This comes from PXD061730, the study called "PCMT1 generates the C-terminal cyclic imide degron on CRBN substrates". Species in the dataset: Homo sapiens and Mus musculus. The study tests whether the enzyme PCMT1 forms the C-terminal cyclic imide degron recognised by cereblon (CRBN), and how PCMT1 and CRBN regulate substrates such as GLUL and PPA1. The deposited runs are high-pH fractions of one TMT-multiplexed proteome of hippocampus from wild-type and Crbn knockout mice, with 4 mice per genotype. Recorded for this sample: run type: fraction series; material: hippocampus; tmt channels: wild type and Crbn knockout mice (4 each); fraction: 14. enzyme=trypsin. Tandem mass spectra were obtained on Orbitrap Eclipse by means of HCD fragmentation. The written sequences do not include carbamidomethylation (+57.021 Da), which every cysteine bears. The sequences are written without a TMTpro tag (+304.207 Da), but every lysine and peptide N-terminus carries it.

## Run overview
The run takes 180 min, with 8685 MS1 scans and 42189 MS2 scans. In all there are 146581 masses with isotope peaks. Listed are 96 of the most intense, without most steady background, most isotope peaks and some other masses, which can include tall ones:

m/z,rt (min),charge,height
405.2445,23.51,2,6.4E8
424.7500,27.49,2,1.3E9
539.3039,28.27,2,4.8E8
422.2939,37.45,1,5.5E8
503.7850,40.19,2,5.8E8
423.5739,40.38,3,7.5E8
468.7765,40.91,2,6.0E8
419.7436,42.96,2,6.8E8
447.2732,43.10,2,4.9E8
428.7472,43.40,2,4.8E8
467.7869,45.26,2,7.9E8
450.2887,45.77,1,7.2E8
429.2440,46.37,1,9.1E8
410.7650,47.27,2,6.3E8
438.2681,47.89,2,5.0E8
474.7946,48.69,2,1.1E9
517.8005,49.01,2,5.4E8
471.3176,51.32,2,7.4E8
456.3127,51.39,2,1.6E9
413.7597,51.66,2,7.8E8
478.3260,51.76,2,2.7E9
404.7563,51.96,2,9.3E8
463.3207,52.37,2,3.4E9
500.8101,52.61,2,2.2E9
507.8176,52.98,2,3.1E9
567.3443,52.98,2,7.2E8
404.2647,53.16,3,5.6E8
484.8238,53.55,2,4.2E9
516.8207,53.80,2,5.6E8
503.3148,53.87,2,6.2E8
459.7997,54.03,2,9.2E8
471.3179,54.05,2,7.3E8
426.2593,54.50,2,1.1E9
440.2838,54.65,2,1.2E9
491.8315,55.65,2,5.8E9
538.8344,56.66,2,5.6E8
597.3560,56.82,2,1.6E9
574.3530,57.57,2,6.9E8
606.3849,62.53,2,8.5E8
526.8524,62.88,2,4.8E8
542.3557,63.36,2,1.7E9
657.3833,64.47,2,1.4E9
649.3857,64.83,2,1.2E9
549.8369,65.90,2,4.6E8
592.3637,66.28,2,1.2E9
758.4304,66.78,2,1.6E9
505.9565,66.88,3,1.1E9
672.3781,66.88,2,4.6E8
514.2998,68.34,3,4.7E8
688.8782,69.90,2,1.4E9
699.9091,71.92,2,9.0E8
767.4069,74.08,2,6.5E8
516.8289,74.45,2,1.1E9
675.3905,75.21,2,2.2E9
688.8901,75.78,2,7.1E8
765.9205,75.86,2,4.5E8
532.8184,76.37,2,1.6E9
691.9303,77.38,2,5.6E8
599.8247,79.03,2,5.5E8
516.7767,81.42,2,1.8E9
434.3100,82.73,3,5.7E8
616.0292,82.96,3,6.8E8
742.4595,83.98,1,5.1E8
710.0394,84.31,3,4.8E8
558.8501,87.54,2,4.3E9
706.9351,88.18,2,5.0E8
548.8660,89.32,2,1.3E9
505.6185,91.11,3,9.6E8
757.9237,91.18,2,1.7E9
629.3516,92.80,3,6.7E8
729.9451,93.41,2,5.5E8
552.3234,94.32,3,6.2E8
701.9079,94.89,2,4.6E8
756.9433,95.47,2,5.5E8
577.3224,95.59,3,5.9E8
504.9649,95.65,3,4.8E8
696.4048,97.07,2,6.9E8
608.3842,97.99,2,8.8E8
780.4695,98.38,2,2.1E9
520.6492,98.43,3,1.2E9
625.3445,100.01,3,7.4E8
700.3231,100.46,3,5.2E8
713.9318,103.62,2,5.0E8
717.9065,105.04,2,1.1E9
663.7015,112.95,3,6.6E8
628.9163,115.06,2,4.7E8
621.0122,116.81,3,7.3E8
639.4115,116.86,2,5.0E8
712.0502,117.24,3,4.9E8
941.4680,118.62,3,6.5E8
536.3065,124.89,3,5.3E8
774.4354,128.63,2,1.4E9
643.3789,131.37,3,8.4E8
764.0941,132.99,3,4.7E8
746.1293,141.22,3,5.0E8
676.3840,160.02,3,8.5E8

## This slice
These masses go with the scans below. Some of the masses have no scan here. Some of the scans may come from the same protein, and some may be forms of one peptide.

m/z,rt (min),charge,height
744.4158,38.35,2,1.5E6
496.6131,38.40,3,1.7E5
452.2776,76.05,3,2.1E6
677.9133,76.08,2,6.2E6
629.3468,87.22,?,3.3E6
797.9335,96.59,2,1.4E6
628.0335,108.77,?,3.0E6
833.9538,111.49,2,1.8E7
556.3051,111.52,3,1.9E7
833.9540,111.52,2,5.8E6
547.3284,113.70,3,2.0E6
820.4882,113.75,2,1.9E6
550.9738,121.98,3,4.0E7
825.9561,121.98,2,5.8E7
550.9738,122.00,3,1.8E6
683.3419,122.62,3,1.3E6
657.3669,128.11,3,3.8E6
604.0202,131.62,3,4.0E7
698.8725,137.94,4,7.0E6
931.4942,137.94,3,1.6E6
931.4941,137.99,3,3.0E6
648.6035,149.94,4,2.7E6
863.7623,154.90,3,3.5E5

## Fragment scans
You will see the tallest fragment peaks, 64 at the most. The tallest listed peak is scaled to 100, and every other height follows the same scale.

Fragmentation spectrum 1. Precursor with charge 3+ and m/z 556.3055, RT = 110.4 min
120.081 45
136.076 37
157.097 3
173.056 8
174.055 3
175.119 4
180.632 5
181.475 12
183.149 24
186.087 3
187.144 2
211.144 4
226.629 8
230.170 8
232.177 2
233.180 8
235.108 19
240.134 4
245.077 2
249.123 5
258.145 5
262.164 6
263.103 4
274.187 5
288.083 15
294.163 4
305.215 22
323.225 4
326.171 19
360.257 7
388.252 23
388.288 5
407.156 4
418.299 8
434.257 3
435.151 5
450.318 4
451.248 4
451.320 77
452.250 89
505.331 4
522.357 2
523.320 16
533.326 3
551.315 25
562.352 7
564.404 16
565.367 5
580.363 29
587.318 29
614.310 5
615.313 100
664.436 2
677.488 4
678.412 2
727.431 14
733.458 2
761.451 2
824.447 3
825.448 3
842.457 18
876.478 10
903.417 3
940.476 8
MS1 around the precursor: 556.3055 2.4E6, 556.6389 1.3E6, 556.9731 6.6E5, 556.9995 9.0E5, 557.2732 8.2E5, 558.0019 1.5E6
Putative IDs:
* M[Oxidation]YPIDFEK	99%
Annotation:
120.081 45 F immonium
136.076 37 Y immonium
157.097 3 none
173.056 8 none
174.055 3 none
175.119 4 none
180.632 5 none
181.475 12 none
183.149 24 internal PI-CO
186.087 3 none
187.144 2 none
211.144 4 internal PI
226.629 8 none
230.170 8 none
232.177 2 none
233.180 8 none
235.108 19 internal DF-CO
240.134 4 none
245.077 2 none
249.123 5 none
258.145 5 none
262.164 6 none
263.103 4 internal DF
274.187 5 none
288.083 15 none
294.163 4 none
305.215 22 tag ion
323.225 4 none
326.171 19 internal PID
360.257 7 none
388.252 23 none
388.288 5 none
407.156 4 none
418.299 8 none
434.257 3 none
435.151 5 none
450.318 4 none
451.248 4 none
451.320 77 y1
452.250 89 b1
505.331 4 none
522.357 2 none
523.320 16 none
533.326 3 none
551.315 25 b2-CH4SO
562.352 7 y2-H2O
564.404 16 none
565.367 5 none
580.363 29 y2
587.318 29 a2
614.310 5 none
615.313 100 b2
664.436 2 none
677.488 4 none
678.412 2 none
727.431 14 y3
733.458 2 none
761.451 2 b4-CH4SO
824.447 3 y4-H2O
825.448 3 b4
842.457 18 y4
876.478 10 b5-CH4SO
903.417 3 none
940.476 8 b5

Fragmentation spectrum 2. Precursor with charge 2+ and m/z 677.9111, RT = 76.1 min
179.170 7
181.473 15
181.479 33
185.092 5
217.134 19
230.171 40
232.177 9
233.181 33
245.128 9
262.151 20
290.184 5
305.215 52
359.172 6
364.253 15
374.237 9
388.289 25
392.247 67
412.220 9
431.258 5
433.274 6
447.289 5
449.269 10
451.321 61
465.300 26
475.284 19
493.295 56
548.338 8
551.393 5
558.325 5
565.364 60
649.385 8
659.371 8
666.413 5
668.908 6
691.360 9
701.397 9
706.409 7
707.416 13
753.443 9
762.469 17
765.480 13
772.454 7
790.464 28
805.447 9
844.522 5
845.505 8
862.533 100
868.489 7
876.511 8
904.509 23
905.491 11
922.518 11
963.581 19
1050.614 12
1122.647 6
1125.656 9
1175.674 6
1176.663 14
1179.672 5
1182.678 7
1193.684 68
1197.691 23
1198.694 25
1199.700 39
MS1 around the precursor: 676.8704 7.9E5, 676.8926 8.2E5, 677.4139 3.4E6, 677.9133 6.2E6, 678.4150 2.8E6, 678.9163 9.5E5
Putative IDs:
* STPSLNK	85%
Annotation:
179.170 7 none
181.473 15 none
181.479 33 none
185.092 5 internal PS
217.134 19 none
230.171 40 none
232.177 9 none
233.181 33 none
245.128 9 none
262.151 20 none
290.184 5 none
305.215 52 tag ion
359.172 6 none
364.253 15 a1
374.237 9 y4-H2O 2+
388.289 25 none
392.247 67 b1
412.220 9 internal PSLN
431.258 5 none
433.274 6 none
447.289 5 none
449.269 10 none
451.321 61 y1
465.300 26 a2
475.284 19 b2-H2O
493.295 56 b2
548.338 8 y2-NH3
551.393 5 none
558.325 5 none
565.364 60 y2
649.385 8 none
659.371 8 b4-H2O
666.413 5 none
668.908 6 prec-H2O 2+
691.360 9 none
701.397 9 none
706.409 7 none
707.416 13 none
753.443 9 none
762.469 17 a5
765.480 13 y4
772.454 7 b5-H2O
790.464 28 b5
805.447 9 none
844.522 5 y5-H2O
845.505 8 y5-NH3
862.533 100 y5
868.489 7 none
876.511 8 a6
904.509 23 b6
905.491 11 none
922.518 11 none
963.581 19 y6
1050.614 12 none
1122.647 6 none
1125.656 9 none
1175.674 6 none
1176.663 14 none
1179.672 5 none
1182.678 7 none
1193.684 68 none
1197.691 23 none
1198.694 25 none
1199.700 39 none

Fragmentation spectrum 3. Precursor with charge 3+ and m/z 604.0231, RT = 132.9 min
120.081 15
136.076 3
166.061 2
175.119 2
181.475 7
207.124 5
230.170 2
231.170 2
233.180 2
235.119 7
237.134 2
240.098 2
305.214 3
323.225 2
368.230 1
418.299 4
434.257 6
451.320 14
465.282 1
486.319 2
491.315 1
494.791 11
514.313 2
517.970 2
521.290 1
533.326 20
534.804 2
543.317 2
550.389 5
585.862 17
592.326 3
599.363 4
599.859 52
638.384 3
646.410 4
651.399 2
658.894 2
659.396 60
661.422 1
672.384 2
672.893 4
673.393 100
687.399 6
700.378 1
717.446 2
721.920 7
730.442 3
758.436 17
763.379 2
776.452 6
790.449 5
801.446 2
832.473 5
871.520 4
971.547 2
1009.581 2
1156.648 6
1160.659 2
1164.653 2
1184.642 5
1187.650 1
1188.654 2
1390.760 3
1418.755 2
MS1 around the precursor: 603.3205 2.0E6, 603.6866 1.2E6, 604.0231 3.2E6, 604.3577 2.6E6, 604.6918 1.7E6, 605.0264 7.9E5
Putative IDs:
* EVLADRPLFPHVL	99%
Annotation:
120.081 15 F immonium
136.076 3 none
166.061 2 none
175.119 2 none
181.475 7 none
207.124 5 internal PH-CO
230.170 2 none
231.170 2 y2
233.180 2 none
235.119 7 internal PH
237.134 2 internal HV
240.098 2 none
305.214 3 tag ion
323.225 2 none
368.230 1 y3
418.299 4 none
434.257 6 b1
451.320 14 none
465.282 1 y4
486.319 2 none
491.315 1 none
494.791 11 b6 2+
514.313 2 internal RPLF
517.970 2 none
521.290 1 none
533.326 20 b2
534.804 2 b7-NH3 2+
543.317 2 b7 2+
550.389 5 none
585.862 17 none
592.326 3 internal PLFPH
599.363 4 none
599.859 52 b8 2+
638.384 3 none
646.410 4 b3
651.399 2 none
658.894 2 none
659.396 60 none
661.422 1 none
672.384 2 none
672.893 4 none
673.393 100 b9 2+
687.399 6 none
700.378 1 none
717.446 2 b4
721.920 7 b10 2+
730.442 3 none
758.436 17 none
763.379 2 none
776.452 6 none
790.449 5 b11 2+
801.446 2 none
832.473 5 b5
871.520 4 none
971.547 2 b6-NH3
1009.581 2 none
1156.648 6 none
1160.659 2 none
1164.653 2 y10
1184.642 5 none
1187.650 1 none
1188.654 2 none
1390.760 3 none
1418.755 2 none

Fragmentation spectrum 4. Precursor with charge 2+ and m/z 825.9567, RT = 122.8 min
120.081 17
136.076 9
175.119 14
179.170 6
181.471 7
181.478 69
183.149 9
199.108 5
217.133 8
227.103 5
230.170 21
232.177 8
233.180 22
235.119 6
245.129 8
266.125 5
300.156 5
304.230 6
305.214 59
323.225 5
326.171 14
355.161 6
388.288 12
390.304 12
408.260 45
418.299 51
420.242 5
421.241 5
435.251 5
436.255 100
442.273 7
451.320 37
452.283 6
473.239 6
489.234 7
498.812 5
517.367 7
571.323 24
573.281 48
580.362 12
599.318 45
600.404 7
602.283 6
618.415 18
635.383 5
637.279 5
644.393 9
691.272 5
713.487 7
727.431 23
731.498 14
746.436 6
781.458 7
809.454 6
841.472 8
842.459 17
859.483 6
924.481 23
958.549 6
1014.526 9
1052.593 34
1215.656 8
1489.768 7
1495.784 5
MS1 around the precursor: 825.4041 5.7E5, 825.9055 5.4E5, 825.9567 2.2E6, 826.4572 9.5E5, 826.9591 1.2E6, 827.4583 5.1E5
Compared with scan 1, this peptide measures about 16.00 Da lighter. The peaks in common include scan 1's y1, y2, y3 and y4. Moved by the same mass: that scan's b1 to 436.255, b2 to 599.318, b4 to 809.454, b5 to 924.481.
Putative IDs:
* MYPIDFEK	99%
Annotation:
120.081 17 F immonium
136.076 9 Y immonium
175.119 14 none
179.170 6 none
181.471 7 none
181.478 69 none
183.149 9 none
199.108 5 none
217.133 8 none
227.103 5 none
230.170 21 none
232.177 8 none
233.180 22 none
235.119 6 none
245.129 8 none
266.125 5 none
300.156 5 none
304.230 6 none
305.214 59 tag ion
323.225 5 none
326.171 14 internal PID
355.161 6 none
388.288 12 none
390.304 12 none
408.260 45 a1
418.299 51 none
420.242 5 none
421.241 5 none
435.251 5 none
436.255 100 b1
442.273 7 none
451.320 37 y1
452.283 6 none
473.239 6 internal PIDF
489.234 7 internal YPID
498.812 5 none
517.367 7 none
571.323 24 a2
573.281 48 none
580.362 12 y2
599.318 45 b2
600.404 7 none
602.283 6 internal PIDFE
618.415 18 none
635.383 5 none
637.279 5 none
644.393 9 none
691.272 5 none
713.487 7 none
727.431 23 y3
731.498 14 none
746.436 6 none
781.458 7 a4
809.454 6 b4
841.472 8 none
842.459 17 y4
859.483 6 none
924.481 23 b5
958.549 6 none
1014.526 9 none
1052.593 34 y6
1215.656 8 y7
1489.768 7 none
1495.784 5 none

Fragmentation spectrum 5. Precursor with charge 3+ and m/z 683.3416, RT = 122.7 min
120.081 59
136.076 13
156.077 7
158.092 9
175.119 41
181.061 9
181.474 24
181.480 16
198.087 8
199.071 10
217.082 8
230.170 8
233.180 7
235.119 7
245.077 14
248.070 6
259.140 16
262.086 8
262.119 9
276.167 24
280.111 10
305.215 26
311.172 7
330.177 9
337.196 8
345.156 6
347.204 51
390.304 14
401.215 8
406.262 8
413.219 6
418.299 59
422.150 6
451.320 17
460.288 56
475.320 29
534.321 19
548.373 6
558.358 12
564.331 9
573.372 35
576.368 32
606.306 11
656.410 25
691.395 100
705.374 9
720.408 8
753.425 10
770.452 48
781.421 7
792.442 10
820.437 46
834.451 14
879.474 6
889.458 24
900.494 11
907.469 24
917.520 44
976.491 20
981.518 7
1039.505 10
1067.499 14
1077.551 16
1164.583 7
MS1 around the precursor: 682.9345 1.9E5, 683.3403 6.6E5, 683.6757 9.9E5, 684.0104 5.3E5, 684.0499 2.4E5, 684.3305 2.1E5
Putative IDs:
* LGTDESCFNM[Oxidation]ILATR	99%
Annotation:
120.081 59 F immonium
136.076 13 none
156.077 7 none
158.092 9 y1-NH3
175.119 41 y1
181.061 9 none
181.474 24 none
181.480 16 none
198.087 8 none
199.071 10 internal TD-H2O
217.082 8 internal TD
230.170 8 none
233.180 7 none
235.119 7 none
245.077 14 internal DE
248.070 6 internal SC
259.140 16 y2-NH3
262.086 8 internal NM[Oxidation]
262.119 9 internal FN
276.167 24 y2
280.111 10 none
305.215 26 tag ion
311.172 7 none
330.177 9 y3-NH3
337.196 8 none
345.156 6 none
347.204 51 y3
390.304 14 a1
401.215 8 none
406.262 8 none
413.219 6 none
418.299 59 b1
422.150 6 internal CFN
451.320 17 none
460.288 56 y4
475.320 29 b2
534.321 19 none
548.373 6 a3
558.358 12 b3-H2O
564.331 9 none
573.372 35 y5
576.368 32 b3
606.306 11 none
656.410 25 y6-CH4SO
691.395 100 b4
705.374 9 none
720.408 8 y6
753.425 10 none
770.452 48 y7-CH4SO
781.421 7 none
792.442 10 a5
820.437 46 b5
834.451 14 y7
879.474 6 a6
889.458 24 b6-H2O
900.494 11 none
907.469 24 b6
917.520 44 y8-CH4SO
976.491 20 none
981.518 7 y8
1039.505 10 a7
1067.499 14 b7
1077.551 16 y9-CH4SO
1164.583 7 y10-CH4SO

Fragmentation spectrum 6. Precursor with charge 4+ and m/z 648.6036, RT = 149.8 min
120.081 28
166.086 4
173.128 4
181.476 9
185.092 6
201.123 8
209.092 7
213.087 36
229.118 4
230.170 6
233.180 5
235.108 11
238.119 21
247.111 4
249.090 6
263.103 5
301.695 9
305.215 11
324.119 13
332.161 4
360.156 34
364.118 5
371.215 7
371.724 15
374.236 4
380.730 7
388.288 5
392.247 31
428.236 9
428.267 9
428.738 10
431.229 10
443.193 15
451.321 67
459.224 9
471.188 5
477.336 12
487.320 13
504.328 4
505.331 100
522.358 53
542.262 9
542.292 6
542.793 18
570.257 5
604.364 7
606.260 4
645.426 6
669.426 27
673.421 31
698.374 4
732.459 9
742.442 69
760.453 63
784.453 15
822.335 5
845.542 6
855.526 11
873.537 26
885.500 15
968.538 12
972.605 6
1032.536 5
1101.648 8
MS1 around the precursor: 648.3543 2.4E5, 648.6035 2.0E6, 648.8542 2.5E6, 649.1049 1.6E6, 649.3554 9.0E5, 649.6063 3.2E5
Putative IDs:
* SLPASLVEPDFVM[Oxidation]TDFAK	99%
Annotation:
120.081 28 F immonium
166.086 4 none
173.128 4 internal SL-CO
181.476 9 none
185.092 6 internal PD-CO
201.123 8 internal SL
209.092 7 none
213.087 36 internal PD
229.118 4 internal VE
230.170 6 none
233.180 5 none
235.108 11 internal DF-CO
238.119 21 none
247.111 4 internal VM[Oxidation]
249.090 6 internal M[Oxidation]T
263.103 5 internal DF
301.695 9 none
305.215 11 tag ion
324.119 13 none
332.161 4 none
360.156 34 internal PDF
364.118 5 internal M[Oxidation]TD
371.215 7 none
371.724 15 none
374.236 4 none
380.730 7 none
388.288 5 none
392.247 31 b1
428.236 9 none
428.267 9 none
428.738 10 none
431.229 10 none
443.193 15 none
451.321 67 y1
459.224 9 internal PDFV
471.188 5 none
477.336 12 a2
487.320 13 b2-H2O
504.328 4 none
505.331 100 b2
522.358 53 y2
542.262 9 none
542.292 6 none
542.793 18 none
570.257 5 none
604.364 7 none
606.260 4 internal PDFVM[Oxidation]
645.426 6 a4
669.426 27 y3
673.421 31 b4
698.374 4 none
732.459 9 a5
742.442 69 b5-H2O
760.453 63 b5
784.453 15 y4
822.335 5 none
845.542 6 a6
855.526 11 b6-H2O
873.537 26 b6
885.500 15 y5
968.538 12 y6-CH4SO
972.605 6 b7
1032.536 5 y6
1101.648 8 b8

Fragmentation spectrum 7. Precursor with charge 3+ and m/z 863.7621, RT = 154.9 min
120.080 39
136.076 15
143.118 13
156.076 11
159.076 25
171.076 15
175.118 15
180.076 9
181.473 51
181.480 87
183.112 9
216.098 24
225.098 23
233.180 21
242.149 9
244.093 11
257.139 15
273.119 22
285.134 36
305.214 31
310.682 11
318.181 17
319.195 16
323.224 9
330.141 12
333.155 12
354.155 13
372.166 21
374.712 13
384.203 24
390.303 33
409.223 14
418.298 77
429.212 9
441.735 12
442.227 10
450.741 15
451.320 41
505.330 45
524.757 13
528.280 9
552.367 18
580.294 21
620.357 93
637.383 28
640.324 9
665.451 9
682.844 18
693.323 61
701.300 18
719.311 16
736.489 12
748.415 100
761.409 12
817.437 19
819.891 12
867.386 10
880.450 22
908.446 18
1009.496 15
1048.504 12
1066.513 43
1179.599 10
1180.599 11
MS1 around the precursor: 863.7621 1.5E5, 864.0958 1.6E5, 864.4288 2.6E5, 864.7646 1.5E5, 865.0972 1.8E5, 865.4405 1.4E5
Putative IDs:
* LSDQCTGLQGFLVFHSFGGGTG	90%
Annotation:
120.080 39 F immonium
136.076 15 none
143.118 13 none
156.076 11 none
159.076 25 y2-H2O
171.076 15 none
175.118 15 none
180.076 9 none
181.473 51 none
181.480 87 none
183.112 9 none
216.098 24 y3-H2O
225.098 23 internal HS
233.180 21 none
242.149 9 internal LQ
244.093 11 internal DQ
257.139 15 internal FH-CO
273.119 22 y4-H2O
285.134 36 internal FH
305.214 31 tag ion
310.682 11 none
318.181 17 internal GFL
319.195 16 none
323.224 9 none
330.141 12 y5-H2O
333.155 12 internal QGF
354.155 13 internal FHS-H2O
372.166 21 internal FHS
374.712 13 none
384.203 24 internal VFH
390.303 33 a1
409.223 14 none
418.298 77 b1
429.212 9 none
441.735 12 none
442.227 10 none
450.741 15 none
451.320 41 none
505.330 45 b2
524.757 13 none
528.280 9 none
552.367 18 none
580.294 21 none
620.357 93 b3
637.383 28 none
640.324 9 none
665.451 9 none
682.844 18 none
693.323 61 none
701.300 18 y8-H2O
719.311 16 y8
736.489 12 none
748.415 100 b4
761.409 12 none
817.437 19 none
819.891 12 none
867.386 10 none
880.450 22 a5
908.446 18 b5
1009.496 15 b6
1048.504 12 b7-H2O
1066.513 43 b7
1179.599 10 b8
1180.599 11 b8 isotope

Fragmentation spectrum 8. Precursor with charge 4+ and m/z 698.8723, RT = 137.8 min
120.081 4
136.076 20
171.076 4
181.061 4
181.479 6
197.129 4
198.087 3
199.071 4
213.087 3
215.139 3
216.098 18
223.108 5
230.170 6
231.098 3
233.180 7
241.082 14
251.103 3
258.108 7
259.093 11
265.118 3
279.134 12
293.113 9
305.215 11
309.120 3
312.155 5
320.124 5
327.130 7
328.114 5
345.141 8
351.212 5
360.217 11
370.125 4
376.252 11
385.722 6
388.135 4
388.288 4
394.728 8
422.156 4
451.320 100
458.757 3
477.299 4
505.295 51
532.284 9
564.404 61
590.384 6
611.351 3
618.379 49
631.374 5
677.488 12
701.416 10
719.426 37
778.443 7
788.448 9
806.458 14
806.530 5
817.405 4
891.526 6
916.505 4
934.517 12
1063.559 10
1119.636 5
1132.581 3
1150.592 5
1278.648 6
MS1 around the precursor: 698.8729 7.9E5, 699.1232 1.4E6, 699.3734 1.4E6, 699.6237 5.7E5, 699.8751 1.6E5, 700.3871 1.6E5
Putative IDs:
* AEITSQESQISSYEEELLK	99%
Annotation:
120.081 4 none
136.076 20 Y immonium
171.076 4 none
181.061 4 none
181.479 6 none
197.129 4 internal IT-H2O
198.087 3 internal SQ-H2O
199.071 4 none
213.087 3 none
215.139 3 internal IT
216.098 18 internal SQ
223.108 5 internal SY-CO
230.170 6 none
231.098 3 internal EE-CO
233.180 7 none
241.082 14 internal EE-H2O
251.103 3 internal SY
258.108 7 internal QE
259.093 11 internal EE
265.118 3 internal YE-CO
279.134 12 none
293.113 9 internal YE
305.215 11 tag ion
309.120 3 none
312.155 5 none
320.124 5 none
327.130 7 internal SQE-H2O
328.114 5 none
345.141 8 internal SQE
351.212 5 none
360.217 11 none
370.125 4 internal EEE-H2O
376.252 11 b1
385.722 6 none
388.135 4 internal EEE
388.288 4 none
394.728 8 none
422.156 4 internal YEE
451.320 100 y1
458.757 3 none
477.299 4 a2
505.295 51 b2
532.284 9 none
564.404 61 y2
590.384 6 a3
611.351 3 none
618.379 49 b3
631.374 5 none
677.488 12 y3
701.416 10 b4-H2O
719.426 37 b4
778.443 7 none
788.448 9 b5-H2O
806.458 14 b5
806.530 5 y4
817.405 4 none
891.526 6 none
916.505 4 b6-H2O
934.517 12 b6
1063.559 10 b7
1119.636 5 none
1132.581 3 b8-H2O
1150.592 5 b8
1278.648 6 b9

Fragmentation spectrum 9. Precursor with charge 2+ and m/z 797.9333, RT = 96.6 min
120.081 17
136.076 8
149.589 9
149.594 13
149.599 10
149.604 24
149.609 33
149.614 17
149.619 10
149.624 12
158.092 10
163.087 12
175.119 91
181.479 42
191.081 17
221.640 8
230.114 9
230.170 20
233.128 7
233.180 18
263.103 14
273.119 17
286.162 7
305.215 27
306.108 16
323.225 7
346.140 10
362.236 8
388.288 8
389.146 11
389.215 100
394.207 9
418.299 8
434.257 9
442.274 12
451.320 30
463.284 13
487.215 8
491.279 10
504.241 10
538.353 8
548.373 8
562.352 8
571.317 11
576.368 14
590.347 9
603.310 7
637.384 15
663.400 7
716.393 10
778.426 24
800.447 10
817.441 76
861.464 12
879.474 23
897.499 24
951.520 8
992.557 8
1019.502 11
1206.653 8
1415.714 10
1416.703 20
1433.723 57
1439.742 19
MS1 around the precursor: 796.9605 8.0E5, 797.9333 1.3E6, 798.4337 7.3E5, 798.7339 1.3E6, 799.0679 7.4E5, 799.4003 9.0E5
Putative IDs:
* GTISDTIVDVDR	99%
Annotation:
120.081 17 none
136.076 8 none
149.589 9 none
149.594 13 none
149.599 10 none
149.604 24 none
149.609 33 none
149.614 17 none
149.619 10 none
149.624 12 none
158.092 10 y1-NH3
163.087 12 none
175.119 91 y1
181.479 42 none
191.081 17 none
221.640 8 none
230.114 9 none
230.170 20 none
233.128 7 none
233.180 18 none
263.103 14 none
273.119 17 y2-NH3
286.162 7 none
305.215 27 tag ion
306.108 16 none
323.225 7 none
346.140 10 none
362.236 8 b1
388.288 8 none
389.146 11 none
389.215 100 y3
394.207 9 none
418.299 8 none
434.257 9 none
442.274 12 none
451.320 30 none
463.284 13 b2
487.215 8 y4-NH3
491.279 10 none
504.241 10 y4
538.353 8 none
548.373 8 a3
562.352 8 none
571.317 11 none
576.368 14 b3
590.347 9 none
603.310 7 y5
637.384 15 none
663.400 7 b4
716.393 10 y6
778.426 24 b5
800.447 10 none
817.441 76 y7
861.464 12 b6-H2O
879.474 23 b6
897.499 24 none
951.520 8 none
992.557 8 b7
1019.502 11 y9
1206.653 8 b9
1415.714 10 none
1416.703 20 none
1433.723 57 none
1439.742 19 none

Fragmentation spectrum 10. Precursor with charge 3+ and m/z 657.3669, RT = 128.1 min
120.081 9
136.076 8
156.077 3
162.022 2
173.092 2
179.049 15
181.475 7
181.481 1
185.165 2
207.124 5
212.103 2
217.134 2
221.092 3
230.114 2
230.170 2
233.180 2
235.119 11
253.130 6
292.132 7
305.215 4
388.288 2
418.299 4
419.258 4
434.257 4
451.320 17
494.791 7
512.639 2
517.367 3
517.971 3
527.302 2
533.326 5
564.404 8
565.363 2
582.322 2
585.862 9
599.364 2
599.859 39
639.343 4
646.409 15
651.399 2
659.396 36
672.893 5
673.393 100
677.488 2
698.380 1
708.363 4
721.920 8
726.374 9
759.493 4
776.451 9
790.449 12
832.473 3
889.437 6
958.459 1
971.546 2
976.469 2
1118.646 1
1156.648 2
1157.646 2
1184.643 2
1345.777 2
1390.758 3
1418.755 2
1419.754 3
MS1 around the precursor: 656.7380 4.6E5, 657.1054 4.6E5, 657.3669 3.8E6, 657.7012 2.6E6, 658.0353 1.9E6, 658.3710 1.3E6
Against scan 3, this peptide measures about 160.03 Da heavier. The peaks in common include that scan's b2, b3, b5, b6 2+, b8 2+, b9 2+, b10 2+ and b11 2+.
Putative IDs:
* EVLADRPLFPHVLC	99%
Annotation:
120.081 9 F immonium
136.076 8 none
156.077 3 none
162.022 2 none
173.092 2 none
179.049 15 y1
181.475 7 none
181.481 1 none
185.165 2 none
207.124 5 internal PH-CO
212.103 2 none
217.134 2 none
221.092 3 none
230.114 2 none
230.170 2 none
233.180 2 none
235.119 11 internal PH
253.130 6 none
292.132 7 y2
305.215 4 tag ion
388.288 2 none
418.299 4 none
419.258 4 none
434.257 4 b1
451.320 17 none
494.791 7 b6 2+
512.639 2 none
517.367 3 none
517.971 3 none
527.302 2 none
533.326 5 b2
564.404 8 none
565.363 2 none
582.322 2 none
585.862 9 none
599.364 2 none
599.859 39 b8 2+
639.343 4 none
646.409 15 b3
651.399 2 none
659.396 36 none
672.893 5 none
673.393 100 b9 2+
677.488 2 none
698.380 1 none
708.363 4 none
721.920 8 b10 2+
726.374 9 none
759.493 4 none
776.451 9 none
790.449 12 b11 2+
832.473 3 b5
889.437 6 none
958.459 1 none
971.546 2 b6-NH3
976.469 2 none
1118.646 1 none
1156.648 2 none
1157.646 2 none
1184.643 2 none
1345.777 2 b9
1390.758 3 none
1418.755 2 none
1419.754 3 y12-H2O

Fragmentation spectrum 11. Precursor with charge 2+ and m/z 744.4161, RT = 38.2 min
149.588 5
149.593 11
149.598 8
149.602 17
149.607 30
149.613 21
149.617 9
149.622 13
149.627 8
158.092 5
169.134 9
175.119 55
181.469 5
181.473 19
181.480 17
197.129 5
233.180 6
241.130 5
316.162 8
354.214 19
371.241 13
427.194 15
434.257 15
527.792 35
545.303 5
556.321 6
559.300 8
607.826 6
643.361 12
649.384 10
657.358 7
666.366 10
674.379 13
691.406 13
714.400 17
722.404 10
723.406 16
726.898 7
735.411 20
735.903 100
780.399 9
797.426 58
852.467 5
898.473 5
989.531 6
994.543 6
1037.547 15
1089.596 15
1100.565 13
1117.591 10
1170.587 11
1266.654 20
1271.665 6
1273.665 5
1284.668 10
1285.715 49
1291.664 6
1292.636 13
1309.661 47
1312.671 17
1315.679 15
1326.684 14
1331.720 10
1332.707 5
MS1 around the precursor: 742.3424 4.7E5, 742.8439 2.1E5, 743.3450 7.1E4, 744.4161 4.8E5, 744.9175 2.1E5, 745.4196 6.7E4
Putative IDs:
* ETRPGSGQPVR	99%
Annotation:
149.588 5 none
149.593 11 none
149.598 8 none
149.602 17 none
149.607 30 none
149.613 21 none
149.617 9 none
149.622 13 none
149.627 8 none
158.092 5 y1-NH3
169.134 9 internal PV-CO
175.119 55 y1
181.469 5 none
181.473 19 none
181.480 17 none
197.129 5 internal PV
233.180 6 none
241.130 5 none
316.162 8 none
354.214 19 y3-NH3
371.241 13 y3
427.194 15 internal PGSGQ
434.257 15 b1
527.792 35 y10 2+
545.303 5 none
556.321 6 y5
559.300 8 b8 2+
607.826 6 b9 2+
643.361 12 none
649.384 10 none
657.358 7 b10 2+
666.366 10 none
674.379 13 b3-NH3
691.406 13 b3
714.400 17 none
722.404 10 none
723.406 16 none
726.898 7 none
735.411 20 prec-H2O 2+
735.903 100 prec-NH3 2+
780.399 9 y8-NH3
797.426 58 y8
852.467 5 none
898.473 5 none
989.531 6 b7
994.543 6 none
1037.547 15 y10-NH3
1089.596 15 a8
1100.565 13 b8-NH3
1117.591 10 b8
1170.587 11 none
1266.654 20 none
1271.665 6 none
1273.665 5 none
1284.668 10 none
1285.715 49 none
1291.664 6 none
1292.636 13 none
1309.661 47 none
1312.671 17 none
1315.679 15 none
1326.684 14 none
1331.720 10 none
1332.707 5 none

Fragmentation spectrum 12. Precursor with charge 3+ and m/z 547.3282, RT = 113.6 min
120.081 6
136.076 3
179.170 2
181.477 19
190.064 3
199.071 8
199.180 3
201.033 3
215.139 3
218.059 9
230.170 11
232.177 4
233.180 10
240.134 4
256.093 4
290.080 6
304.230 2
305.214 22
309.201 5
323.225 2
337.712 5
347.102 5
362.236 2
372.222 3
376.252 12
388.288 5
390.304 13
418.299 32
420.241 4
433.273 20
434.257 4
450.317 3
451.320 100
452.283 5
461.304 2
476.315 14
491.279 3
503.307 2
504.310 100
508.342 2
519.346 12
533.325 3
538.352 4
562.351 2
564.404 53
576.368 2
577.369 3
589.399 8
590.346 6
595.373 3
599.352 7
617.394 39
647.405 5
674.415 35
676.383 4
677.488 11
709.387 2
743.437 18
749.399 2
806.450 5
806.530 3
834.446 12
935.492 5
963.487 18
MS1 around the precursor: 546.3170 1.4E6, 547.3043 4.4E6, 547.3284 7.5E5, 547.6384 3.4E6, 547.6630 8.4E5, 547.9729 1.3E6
Putative IDs:
* AGAIGCELLK	99%
Annotation:
120.081 6 none
136.076 3 none
179.170 2 none
181.477 19 none
190.064 3 internal GC-CO
199.071 8 none
199.180 3 none
201.033 3 none
215.139 3 none
218.059 9 internal GC
230.170 11 none
232.177 4 none
233.180 10 none
240.134 4 none
256.093 4 none
290.080 6 internal CE
304.230 2 none
305.214 22 tag ion
309.201 5 none
323.225 2 none
337.712 5 none
347.102 5 internal GCE
362.236 2 none
372.222 3 none
376.252 12 b1
388.288 5 none
390.304 13 none
418.299 32 none
420.241 4 none
433.273 20 b2
434.257 4 none
450.317 3 none
451.320 100 y1
452.283 5 none
461.304 2 none
476.315 14 a3
491.279 3 none
503.307 2 none
504.310 100 b3
508.342 2 none
519.346 12 none
533.325 3 none
538.352 4 none
562.351 2 none
564.404 53 y2
576.368 2 none
577.369 3 none
589.399 8 a4
590.346 6 none
595.373 3 none
599.352 7 none
617.394 39 b4
647.405 5 none
674.415 35 b5
676.383 4 none
677.488 11 y3
709.387 2 none
743.437 18 none
749.399 2 none
806.450 5 a6
806.530 3 y4
834.446 12 b6
935.492 5 a7
963.487 18 b7

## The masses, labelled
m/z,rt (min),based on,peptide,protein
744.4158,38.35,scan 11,ETRPGSGQPVR,Abhd14b
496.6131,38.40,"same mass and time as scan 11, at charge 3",ETRPGSGQPVR,Abhd14b
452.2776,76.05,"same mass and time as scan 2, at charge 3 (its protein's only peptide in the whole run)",STPSLNK,Fry (or a close relative) (rests on one peptide)
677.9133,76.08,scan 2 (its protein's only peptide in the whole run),STPSLNK,Fry (or a close relative) (rests on one peptide)
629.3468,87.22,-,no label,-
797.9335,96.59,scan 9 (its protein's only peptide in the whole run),GTISDTIVDVDR,Dhrs7b (rests on one peptide)
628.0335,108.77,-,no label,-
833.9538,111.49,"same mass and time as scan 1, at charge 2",M[Oxidation]YPIDFEK,Uba1 (or a close relative)
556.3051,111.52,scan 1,M[Oxidation]YPIDFEK,Uba1 (or a close relative)
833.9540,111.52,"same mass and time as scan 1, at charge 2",M[Oxidation]YPIDFEK,Uba1 (or a close relative)
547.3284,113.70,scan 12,AGAIGCELLK,Uba1 (or a close relative)
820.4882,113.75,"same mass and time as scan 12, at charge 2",AGAIGCELLK,Uba1 (or a close relative)
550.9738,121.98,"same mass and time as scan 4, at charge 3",MYPIDFEK,Uba1 (or a close relative)
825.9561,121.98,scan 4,MYPIDFEK,Uba1 (or a close relative)
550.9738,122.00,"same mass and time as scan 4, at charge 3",MYPIDFEK,Uba1 (or a close relative)
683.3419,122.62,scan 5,LGTDESCFNM[Oxidation]ILATR,Anxa7
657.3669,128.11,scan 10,EVLADRPLFPHVLC,Hnrnpu
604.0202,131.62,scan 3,EVLADRPLFPHVL,Hnrnpu
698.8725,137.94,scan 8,AEITSQESQISSYEEELLK,Eps15
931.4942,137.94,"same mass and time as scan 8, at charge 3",AEITSQESQISSYEEELLK,Eps15
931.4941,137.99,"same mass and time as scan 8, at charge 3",AEITSQESQISSYEEELLK,Eps15
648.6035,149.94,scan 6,SLPASLVEPDFVM[Oxidation]TDFAK,Uba1
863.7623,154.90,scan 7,LSDQCTGLQGFLVFHSFGGGTG,Tuba4a

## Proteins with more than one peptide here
- Scans 1, 4, 6 and 12: 3 peptides of Ubiquitin-like modifier-activating enzyme 1 (Uba1, Q02053). These scans cover residues 305-322, 476-485 and 844-851 of its 1058 residues. 2 of the peptides could also come from a close relative.
- Scans 3 and 10: 2 peptides of Heterogeneous nuclear ribonucleoprotein U (Hnrnpu, Q8VEK3). These scans cover residues 413-426 of its 800 residues.